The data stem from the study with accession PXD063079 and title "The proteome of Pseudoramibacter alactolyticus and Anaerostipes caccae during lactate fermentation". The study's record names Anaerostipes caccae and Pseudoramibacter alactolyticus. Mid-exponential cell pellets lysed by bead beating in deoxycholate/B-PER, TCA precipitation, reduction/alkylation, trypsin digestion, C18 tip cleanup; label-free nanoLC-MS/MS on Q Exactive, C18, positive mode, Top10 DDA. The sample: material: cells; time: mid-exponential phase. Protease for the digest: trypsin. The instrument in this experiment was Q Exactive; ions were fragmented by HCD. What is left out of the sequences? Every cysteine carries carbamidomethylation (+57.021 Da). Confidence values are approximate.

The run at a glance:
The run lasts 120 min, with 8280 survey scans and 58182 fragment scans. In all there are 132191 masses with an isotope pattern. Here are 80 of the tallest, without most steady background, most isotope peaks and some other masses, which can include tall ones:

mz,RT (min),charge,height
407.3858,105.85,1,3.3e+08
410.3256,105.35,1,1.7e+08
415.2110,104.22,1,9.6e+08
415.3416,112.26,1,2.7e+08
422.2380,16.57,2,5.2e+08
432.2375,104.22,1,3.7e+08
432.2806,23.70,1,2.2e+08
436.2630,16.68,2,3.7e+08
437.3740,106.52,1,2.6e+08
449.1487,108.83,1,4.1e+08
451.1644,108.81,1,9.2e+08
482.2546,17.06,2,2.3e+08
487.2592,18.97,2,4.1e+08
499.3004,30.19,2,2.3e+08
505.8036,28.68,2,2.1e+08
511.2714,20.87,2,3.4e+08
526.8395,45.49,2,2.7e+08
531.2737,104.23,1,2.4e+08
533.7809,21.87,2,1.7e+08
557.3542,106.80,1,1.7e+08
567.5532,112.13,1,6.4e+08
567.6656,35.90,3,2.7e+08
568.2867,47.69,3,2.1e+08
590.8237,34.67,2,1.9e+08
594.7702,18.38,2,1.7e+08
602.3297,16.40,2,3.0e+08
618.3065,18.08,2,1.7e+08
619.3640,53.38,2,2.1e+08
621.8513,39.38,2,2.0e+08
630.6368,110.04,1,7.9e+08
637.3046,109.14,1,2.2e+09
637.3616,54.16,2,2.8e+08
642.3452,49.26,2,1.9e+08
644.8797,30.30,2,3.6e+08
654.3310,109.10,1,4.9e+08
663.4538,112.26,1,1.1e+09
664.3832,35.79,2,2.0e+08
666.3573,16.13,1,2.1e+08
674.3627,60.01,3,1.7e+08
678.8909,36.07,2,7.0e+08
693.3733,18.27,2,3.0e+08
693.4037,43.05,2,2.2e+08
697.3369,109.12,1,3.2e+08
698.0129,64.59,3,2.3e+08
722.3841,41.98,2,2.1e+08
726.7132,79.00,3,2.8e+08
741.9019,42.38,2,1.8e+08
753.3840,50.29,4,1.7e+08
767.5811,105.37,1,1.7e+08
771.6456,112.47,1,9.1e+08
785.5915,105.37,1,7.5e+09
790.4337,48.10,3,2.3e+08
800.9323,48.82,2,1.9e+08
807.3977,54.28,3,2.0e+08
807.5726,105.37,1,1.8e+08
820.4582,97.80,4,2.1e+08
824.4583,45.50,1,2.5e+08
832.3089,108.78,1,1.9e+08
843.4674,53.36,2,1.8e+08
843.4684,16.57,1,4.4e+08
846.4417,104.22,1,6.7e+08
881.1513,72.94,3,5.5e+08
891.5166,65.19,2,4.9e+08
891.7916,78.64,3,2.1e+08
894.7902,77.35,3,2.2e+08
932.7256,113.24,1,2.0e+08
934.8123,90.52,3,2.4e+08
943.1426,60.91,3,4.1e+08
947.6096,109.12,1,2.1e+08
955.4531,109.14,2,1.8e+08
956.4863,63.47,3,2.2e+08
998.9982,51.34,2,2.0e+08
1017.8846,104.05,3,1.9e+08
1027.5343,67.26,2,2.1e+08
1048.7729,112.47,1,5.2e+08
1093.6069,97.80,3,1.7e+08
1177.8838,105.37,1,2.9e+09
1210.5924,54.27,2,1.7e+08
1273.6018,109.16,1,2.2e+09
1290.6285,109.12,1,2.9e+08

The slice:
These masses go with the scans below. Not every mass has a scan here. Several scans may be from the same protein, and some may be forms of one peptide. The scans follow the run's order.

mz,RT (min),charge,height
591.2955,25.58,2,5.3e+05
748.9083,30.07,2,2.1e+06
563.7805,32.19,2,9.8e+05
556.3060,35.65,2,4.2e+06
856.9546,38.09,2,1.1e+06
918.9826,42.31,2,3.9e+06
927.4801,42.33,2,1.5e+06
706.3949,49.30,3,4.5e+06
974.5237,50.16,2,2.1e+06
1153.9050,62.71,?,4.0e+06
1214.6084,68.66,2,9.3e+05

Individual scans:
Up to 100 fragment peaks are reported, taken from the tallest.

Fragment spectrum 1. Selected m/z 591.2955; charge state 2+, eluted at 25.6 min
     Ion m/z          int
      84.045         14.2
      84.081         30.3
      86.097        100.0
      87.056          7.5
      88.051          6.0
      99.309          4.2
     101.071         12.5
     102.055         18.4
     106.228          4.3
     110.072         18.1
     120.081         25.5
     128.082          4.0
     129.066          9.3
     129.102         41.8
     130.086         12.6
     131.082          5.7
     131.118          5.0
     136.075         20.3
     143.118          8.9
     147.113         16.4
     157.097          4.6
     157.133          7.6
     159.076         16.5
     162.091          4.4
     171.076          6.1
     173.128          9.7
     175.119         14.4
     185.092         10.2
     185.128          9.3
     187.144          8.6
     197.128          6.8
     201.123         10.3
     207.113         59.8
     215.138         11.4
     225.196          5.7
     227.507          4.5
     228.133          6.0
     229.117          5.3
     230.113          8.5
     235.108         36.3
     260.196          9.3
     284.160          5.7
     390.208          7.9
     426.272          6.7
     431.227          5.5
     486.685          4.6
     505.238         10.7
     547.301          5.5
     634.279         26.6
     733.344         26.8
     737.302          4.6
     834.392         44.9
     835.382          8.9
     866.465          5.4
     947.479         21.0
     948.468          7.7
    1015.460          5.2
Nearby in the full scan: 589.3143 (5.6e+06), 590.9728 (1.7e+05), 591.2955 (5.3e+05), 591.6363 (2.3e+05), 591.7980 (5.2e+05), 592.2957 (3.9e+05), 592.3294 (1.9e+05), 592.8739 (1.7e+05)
Proposed peptide: SFLTVEDSQR
Estimated confidence: 98%
Assignments:
175.119  y1
390.208  y3
505.238  y4
634.279  y5
733.344  y6
834.392  y7
947.479  y8
235.108  b2
431.227  b4-H2O
207.113  a2
173.128  internal-TV-CO
187.144  internal-LT-CO
197.128  internal-LT-H2O
201.123  internal-TV
215.138  internal-LT
229.117  internal-VE
84.045  immonium E-H2O
86.097  immonium L/I
101.071  immonium Q
102.055  immonium E
120.081  immonium F

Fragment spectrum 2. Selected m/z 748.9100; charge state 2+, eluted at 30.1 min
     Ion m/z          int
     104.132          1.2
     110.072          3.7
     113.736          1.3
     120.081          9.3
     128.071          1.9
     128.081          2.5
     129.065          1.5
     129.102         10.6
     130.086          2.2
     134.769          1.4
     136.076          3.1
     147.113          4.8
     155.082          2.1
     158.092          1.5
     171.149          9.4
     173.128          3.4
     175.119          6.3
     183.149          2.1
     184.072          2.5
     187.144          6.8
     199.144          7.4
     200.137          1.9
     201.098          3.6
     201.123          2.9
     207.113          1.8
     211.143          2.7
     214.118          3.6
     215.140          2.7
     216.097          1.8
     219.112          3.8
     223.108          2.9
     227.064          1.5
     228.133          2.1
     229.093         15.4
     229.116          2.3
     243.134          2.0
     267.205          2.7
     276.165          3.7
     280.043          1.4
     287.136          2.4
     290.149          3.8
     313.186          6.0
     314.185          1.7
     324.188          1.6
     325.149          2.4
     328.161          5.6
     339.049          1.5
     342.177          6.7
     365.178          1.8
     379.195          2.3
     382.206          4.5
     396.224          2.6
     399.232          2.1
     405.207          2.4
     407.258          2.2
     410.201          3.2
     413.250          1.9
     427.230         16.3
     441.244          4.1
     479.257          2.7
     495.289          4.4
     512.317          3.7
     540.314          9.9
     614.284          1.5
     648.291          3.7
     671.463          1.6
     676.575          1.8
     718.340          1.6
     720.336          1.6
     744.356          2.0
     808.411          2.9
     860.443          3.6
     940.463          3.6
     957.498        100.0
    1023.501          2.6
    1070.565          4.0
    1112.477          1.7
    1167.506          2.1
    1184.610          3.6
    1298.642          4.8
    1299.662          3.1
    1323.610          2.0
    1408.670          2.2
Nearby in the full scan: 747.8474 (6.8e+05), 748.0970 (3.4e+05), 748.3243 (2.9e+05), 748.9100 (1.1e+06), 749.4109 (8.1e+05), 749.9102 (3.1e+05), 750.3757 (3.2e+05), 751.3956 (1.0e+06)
Proposed peptide: VVNNIPLVNEETR
Estimated confidence: 99%
Assignments:
175.119  y1
276.165  y2
405.207  y3
648.291  y5
860.443  y7
957.498  y8
479.257  y8 2+
1070.565  y9
1184.610  y10
199.144  b2
313.186  b3
427.230  b4
540.314  b5
158.092  y1-NH3
365.178  y6-H2O 2+
940.463  y8-NH3
410.201  b4-NH3
171.149  a2
399.232  a4
512.317  a5
183.149  internal-IP-CO
200.137  internal-NI-CO
201.098  internal-NN-CO
211.143  internal-IP
214.118  internal-VN
228.133  internal-NI
229.093  internal-NN
328.161  internal-VNN
342.177  internal-NNI
441.244  internal-VNNI

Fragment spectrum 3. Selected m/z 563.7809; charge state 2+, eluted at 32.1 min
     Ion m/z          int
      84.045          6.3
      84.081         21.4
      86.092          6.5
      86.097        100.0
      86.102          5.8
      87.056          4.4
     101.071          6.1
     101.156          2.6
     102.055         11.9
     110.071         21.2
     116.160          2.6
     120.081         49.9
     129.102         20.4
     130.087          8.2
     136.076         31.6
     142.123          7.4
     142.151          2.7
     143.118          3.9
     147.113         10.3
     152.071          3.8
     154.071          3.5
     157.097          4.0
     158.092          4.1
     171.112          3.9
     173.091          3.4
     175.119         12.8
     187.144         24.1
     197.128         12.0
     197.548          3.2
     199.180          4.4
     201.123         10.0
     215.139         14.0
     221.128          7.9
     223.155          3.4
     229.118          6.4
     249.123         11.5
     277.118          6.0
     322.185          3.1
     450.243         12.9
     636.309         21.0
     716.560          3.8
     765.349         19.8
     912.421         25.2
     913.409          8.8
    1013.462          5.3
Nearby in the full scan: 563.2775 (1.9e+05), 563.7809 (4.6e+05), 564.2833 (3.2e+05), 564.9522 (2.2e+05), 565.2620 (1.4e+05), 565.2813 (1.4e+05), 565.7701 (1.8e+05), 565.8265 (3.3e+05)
Proposed peptide: LTFEADFQR
Estimated confidence: 95%
Assignments:
175.119  y1
450.243  y3
636.309  y5
765.349  y6
912.421  y7
1013.462  y8
215.139  b2
158.092  y1-NH3
197.128  b2-H2O
187.144  a2
221.128  internal-TF-CO
249.123  internal-TF
277.118  internal-FE
84.045  immonium E-H2O
86.097  immonium L/I
101.071  immonium Q
102.055  immonium E
120.081  immonium F

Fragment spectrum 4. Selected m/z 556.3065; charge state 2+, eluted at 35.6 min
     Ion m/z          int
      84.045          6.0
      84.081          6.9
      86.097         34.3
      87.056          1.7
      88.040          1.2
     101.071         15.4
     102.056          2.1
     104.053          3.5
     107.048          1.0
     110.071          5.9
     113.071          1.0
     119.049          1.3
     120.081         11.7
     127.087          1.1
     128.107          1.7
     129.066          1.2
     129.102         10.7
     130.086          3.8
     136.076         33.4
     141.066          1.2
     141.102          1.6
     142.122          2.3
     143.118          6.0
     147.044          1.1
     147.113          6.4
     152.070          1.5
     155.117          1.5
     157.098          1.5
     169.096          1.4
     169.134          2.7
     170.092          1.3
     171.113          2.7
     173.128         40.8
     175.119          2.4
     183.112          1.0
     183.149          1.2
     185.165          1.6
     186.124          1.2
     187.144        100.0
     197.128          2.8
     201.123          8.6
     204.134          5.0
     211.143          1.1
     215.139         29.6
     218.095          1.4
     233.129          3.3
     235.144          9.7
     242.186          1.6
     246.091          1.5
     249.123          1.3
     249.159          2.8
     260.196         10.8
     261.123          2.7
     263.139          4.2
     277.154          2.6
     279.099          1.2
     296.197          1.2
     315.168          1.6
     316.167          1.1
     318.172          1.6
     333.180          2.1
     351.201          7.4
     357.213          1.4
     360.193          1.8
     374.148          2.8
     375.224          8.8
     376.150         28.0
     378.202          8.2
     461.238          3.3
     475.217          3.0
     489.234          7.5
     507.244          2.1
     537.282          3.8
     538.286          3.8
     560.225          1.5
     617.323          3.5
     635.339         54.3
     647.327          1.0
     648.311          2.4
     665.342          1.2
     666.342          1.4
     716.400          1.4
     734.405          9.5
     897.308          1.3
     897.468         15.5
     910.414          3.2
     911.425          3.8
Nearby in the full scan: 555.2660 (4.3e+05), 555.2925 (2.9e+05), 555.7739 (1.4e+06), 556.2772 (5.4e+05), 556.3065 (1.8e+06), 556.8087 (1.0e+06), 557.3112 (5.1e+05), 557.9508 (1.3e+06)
Proposed peptide: TLYVPYDLK
Estimated confidence: 99%
Assignments:
147.113  y1
260.196  y2
375.224  y3
538.286  y4
635.339  y5
318.172  y5 2+
734.405  y6
897.468  y7
215.139  b2
378.202  b3
129.102  y1-H2O
130.086  y1-NH3
242.186  y2-H2O
357.213  y3-H2O
617.323  y5-H2O
716.400  y6-H2O
197.128  b2-H2O
360.193  b3-H2O
187.144  a2
233.129  internal-PY-CO
235.144  internal-YV-CO
249.159  internal-LY-CO
261.123  internal-PY
263.139  internal-YV
277.154  internal-LY
279.099  internal-YD
376.150  internal-PYD
475.217  internal-VPYD
489.234  internal-PYDL
84.081  immonium K-NH3
86.097  immonium L/I
88.040  immonium D
136.076  immonium Y

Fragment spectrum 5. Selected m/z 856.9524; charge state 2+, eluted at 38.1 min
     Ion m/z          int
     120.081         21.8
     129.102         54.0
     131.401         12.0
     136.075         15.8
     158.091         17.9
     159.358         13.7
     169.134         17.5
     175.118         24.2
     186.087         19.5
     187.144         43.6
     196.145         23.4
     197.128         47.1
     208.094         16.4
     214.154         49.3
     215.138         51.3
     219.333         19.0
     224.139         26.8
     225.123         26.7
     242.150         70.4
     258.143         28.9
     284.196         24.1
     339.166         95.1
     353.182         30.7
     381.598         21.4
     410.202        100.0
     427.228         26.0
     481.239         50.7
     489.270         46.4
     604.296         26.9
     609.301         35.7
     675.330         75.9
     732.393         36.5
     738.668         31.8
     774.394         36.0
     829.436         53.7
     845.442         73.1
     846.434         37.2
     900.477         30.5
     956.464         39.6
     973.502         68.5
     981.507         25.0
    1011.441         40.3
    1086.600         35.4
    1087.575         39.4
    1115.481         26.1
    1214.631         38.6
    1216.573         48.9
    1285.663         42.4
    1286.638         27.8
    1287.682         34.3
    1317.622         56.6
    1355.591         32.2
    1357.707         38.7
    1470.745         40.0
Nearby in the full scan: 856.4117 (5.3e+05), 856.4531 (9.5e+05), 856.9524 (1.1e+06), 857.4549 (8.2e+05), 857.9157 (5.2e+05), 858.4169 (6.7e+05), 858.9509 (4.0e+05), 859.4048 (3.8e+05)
Proposed peptide: QLNAAQIQAVADNVEK via the M+1 peak
Estimated confidence: 99%
Assignments:
489.270  y4
604.296  y5
675.330  y6
774.394  y7
845.442  y8
973.502  y9
1086.600  y10
1214.631  y11
1285.663  y12
1470.745  y14
242.150  b2
427.228  b4
129.102  y1-H2O
258.143  y2-H2O
956.464  y9-NH3
224.139  b2-H2O
225.123  b2-NH3
339.166  b3-NH3
410.202  b4-NH3
481.239  b5-NH3
609.301  b6-NH3
214.154  a2
158.091  internal-NA-CO
186.087  internal-NA

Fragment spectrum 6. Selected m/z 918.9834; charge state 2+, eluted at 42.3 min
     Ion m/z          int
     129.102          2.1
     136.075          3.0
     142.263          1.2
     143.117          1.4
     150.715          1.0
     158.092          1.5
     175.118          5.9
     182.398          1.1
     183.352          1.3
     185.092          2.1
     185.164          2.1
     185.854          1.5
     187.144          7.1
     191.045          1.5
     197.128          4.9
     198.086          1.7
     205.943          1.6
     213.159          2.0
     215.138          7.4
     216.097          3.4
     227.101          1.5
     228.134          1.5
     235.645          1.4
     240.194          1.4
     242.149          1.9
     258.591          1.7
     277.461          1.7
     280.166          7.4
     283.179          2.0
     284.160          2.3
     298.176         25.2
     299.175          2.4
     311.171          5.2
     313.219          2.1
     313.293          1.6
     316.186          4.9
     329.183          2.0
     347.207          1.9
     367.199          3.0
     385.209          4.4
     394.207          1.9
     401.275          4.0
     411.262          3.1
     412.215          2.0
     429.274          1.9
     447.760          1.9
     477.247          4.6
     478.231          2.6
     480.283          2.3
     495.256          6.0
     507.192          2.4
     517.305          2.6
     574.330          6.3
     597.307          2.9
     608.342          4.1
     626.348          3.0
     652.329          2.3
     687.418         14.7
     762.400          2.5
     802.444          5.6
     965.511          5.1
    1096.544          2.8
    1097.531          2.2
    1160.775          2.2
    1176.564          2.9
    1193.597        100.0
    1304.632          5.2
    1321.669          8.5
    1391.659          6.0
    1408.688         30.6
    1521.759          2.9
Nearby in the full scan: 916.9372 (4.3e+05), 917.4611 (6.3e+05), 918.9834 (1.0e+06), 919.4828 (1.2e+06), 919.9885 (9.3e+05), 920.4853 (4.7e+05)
Proposed peptide: ITTISQPMYDIGAVATR
Estimated confidence: 99%
Assignments:
175.118  y1
347.207  y3
517.305  y5
574.330  y6
687.418  y7
802.444  y8
965.511  y9
1096.544  y10
1193.597  y11
597.307  y11 2+
1321.669  y12
1408.688  y13
1521.759  y14
215.138  b2
316.186  b3
429.274  b4
158.092  y1-NH3
1176.564  y11-NH3
1304.632  y12-NH3
652.329  y12-H2O 2+
1391.659  y13-NH3
197.128  b2-H2O
298.176  b3-H2O
411.262  b4-H2O
626.348  b6-H2O
187.144  a2
401.275  a4
198.086  internal-SQ-H2O
216.097  internal-SQ
228.134  internal-GAV
242.149  internal-IGA
311.171  internal-ISQ-H2O
329.183  internal-ISQ
507.192  internal-PMYD
136.075  immonium Y

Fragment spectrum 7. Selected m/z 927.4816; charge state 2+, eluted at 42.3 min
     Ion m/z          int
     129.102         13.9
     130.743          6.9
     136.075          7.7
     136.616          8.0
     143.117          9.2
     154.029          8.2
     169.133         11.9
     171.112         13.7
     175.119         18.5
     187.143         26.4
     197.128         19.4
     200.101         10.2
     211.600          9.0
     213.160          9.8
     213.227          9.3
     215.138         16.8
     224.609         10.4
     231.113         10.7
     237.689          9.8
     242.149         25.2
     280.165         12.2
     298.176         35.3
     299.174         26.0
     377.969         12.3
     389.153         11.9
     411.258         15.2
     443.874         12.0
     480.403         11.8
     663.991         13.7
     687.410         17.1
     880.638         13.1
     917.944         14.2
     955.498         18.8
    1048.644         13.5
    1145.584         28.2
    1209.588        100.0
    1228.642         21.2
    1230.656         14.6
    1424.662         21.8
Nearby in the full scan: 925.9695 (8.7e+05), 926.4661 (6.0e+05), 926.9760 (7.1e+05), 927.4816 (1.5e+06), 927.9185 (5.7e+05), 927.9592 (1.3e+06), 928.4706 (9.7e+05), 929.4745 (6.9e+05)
Proposed peptide: ITTISQPM[Oxidation]YDIGAVATR via the M+1 peak
Estimated confidence: 80%
Close rivals: ITTISQP[Oxidation]MYDIGAVATR via the M+1 peak, 5%
Same sequence; the site is what is uncertain.
Assignments for the first candidate:
175.119  y1
687.410  y7
1209.588  y11
1424.662  y13
215.138  b2
1145.584  y11-CH4SO
197.128  b2-H2O
298.176  b3-H2O
411.258  b4-H2O
187.143  a2
143.117  internal-IG-CO
171.112  internal-IG
242.149  internal-IGA
136.075  immonium Y

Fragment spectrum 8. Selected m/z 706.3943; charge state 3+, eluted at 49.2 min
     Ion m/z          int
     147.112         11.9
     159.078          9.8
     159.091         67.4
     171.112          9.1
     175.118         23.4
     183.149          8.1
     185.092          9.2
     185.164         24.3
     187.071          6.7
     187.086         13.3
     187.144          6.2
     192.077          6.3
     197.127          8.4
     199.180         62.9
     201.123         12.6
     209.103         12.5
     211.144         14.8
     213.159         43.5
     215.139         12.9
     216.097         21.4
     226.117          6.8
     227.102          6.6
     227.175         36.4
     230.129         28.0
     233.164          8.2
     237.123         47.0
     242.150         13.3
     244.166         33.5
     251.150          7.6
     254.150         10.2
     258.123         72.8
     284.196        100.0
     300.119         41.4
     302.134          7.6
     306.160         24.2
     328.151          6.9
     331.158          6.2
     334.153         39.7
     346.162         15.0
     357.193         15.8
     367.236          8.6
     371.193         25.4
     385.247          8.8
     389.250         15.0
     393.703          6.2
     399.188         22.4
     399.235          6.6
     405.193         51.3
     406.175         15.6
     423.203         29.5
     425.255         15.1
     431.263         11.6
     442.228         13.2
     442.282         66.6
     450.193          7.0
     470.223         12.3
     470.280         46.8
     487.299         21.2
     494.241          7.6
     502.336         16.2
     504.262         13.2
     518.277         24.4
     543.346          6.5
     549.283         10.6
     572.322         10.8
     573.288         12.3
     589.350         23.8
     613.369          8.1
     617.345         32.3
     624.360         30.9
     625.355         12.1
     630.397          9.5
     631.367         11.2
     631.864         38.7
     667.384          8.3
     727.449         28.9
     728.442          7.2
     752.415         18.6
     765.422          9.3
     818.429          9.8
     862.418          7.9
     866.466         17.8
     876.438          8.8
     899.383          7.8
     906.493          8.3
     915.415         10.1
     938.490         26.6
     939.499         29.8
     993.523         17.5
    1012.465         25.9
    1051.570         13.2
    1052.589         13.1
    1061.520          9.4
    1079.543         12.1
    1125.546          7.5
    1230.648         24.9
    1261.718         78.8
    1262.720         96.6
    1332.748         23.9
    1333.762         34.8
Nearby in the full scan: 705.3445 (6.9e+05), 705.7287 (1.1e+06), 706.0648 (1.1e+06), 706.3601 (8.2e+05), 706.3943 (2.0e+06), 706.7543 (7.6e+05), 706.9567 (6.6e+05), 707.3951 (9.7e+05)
Proposed peptide: LLGTPSDVAPILWQHGALAR via the M+2 peak
Estimated confidence: 99%
Assignments:
175.118  y1
487.299  y5
624.360  y6
752.415  y7
938.490  y8
1051.570  y9
1261.718  y11
631.367  y11 2+
1332.748  y12
227.175  b2
284.196  b3
385.247  b4
470.280  y5-NH3
367.236  b4-H2O
765.422  b8-H2O
199.180  a2
242.150  internal-GAL
300.119  internal-PSD
302.134  internal-SDV
399.188  internal-PSDV
470.223  internal-PSDVA
159.091  immonium W
631.864  y11 2+ isotope
939.499  y8 isotope
1262.720  y11 isotope
1333.762  y12 isotope

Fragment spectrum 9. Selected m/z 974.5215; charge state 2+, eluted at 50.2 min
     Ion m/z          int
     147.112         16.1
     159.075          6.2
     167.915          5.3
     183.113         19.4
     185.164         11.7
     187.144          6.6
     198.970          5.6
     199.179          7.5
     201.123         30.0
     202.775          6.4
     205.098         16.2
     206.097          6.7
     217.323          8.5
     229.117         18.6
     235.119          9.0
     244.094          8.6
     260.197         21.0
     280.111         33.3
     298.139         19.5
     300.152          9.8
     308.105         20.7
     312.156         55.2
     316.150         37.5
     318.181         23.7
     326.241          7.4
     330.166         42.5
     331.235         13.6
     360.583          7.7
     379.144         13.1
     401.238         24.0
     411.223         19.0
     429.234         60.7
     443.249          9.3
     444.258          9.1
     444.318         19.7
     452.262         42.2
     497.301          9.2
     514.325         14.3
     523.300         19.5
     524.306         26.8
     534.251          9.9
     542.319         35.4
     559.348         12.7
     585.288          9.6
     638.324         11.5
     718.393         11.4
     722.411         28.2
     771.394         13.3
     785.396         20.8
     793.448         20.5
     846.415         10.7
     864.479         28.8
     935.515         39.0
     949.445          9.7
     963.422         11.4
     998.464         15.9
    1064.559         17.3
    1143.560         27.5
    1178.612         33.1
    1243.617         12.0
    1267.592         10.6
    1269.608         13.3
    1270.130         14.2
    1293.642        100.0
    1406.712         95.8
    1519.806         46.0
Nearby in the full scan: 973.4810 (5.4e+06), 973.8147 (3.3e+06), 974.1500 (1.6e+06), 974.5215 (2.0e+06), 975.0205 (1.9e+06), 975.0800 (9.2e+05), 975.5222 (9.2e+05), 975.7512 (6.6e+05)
Proposed peptide: LSEVLIDNEAAAYDLAIK
Estimated confidence: 99%
Assignments:
147.112  y1
260.197  y2
331.235  y3
444.318  y4
559.348  y5
722.411  y6
793.448  y7
864.479  y8
935.515  y9
1064.559  y10
1178.612  y11
1293.642  y12
1406.712  y13
1519.806  y14
201.123  b2
330.166  b3
429.234  b4
542.319  b5
638.324  y12-H2O 2+
183.113  b2-H2O
312.156  b3-H2O
411.223  b4-H2O
524.306  b5-H2O
401.238  a4
514.325  a5
229.117  internal-EV
244.094  internal-NE
298.139  internal-SEV-H2O
300.152  internal-DLA
316.150  internal-SEV
326.241  internal-VLI

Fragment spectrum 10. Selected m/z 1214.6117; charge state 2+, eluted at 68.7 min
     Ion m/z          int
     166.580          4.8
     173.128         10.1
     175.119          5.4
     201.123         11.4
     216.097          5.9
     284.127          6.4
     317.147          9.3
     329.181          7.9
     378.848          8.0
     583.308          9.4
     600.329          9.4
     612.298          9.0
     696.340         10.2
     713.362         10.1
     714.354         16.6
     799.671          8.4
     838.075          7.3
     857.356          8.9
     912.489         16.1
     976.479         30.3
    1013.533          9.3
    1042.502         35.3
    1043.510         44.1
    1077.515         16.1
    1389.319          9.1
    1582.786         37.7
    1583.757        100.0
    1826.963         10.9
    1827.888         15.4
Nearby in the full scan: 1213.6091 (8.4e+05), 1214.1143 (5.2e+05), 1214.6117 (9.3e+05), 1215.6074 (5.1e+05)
Proposed peptide: TNTLGIMIPN[Deamidated]ITDPFYTEMVR via the M+1 peak
Estimated confidence: 85%
Close rivals: something unlisted, 15%
Assignments:
175.119  y1
1042.502  y8
1583.757  y13
1827.888  y15
216.097  b2
317.147  b3
600.329  b6
583.308  b6-NH3
713.362  b7-H2O
714.354  b7-NH3
329.181  internal-NTL
1043.510  y8 isotope

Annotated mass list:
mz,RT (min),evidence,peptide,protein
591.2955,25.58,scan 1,SFLTVEDSQR,nrdD
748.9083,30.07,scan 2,VVNNIPLVNEETR,"Transcriptional regulator, LacI family (E6MEX7)"
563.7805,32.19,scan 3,LTFEADFQR,nrdD
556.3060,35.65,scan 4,TLYVPYDLK,"Transcriptional regulator, LacI family (E6MEX7)"
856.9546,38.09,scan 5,QLNAAQIQAVADNVEK via the M+1 peak,nrdD
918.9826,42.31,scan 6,ITTISQPMYDIGAVATR,"Transcriptional regulator, LacI family (E6MEX7)"
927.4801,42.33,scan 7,ITTISQPM[Oxidation]YDIGAVATR via the M+1 peak (site uncertain),"Transcriptional regulator, LacI family (E6MEX7)"
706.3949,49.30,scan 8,LLGTPSDVAPILWQHGALAR via the M+2 peak,nrdD
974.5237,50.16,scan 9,LSEVLIDNEAAAYDLAIK,"Transcriptional regulator, LacI family (E6MEX7)"
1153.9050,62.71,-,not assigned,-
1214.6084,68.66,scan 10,TNTLGIMIPN[Deamidated]ITDPFYTEMVR via the M+1 peak,"Transcriptional regulator, LacI family (E6MEX7)"

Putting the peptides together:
- Scans 1, 3, 5 and 8: 4 peptides of Anaerobic ribonucleoside-triphosphate reductase (nrdD, E6MF34). These scans cover residues 35-50, 402-411, 468-487 and 607-615 of its 725 residues.
- Scans 2, 4, 6, 7, 9 and 10: 5 peptides of Transcriptional regulator, LacI family (HMP0721_0560, E6MEX7). These scans cover residues 22-34, 60-80, 154-171, 287-303 and 318-326 of its 337 residues.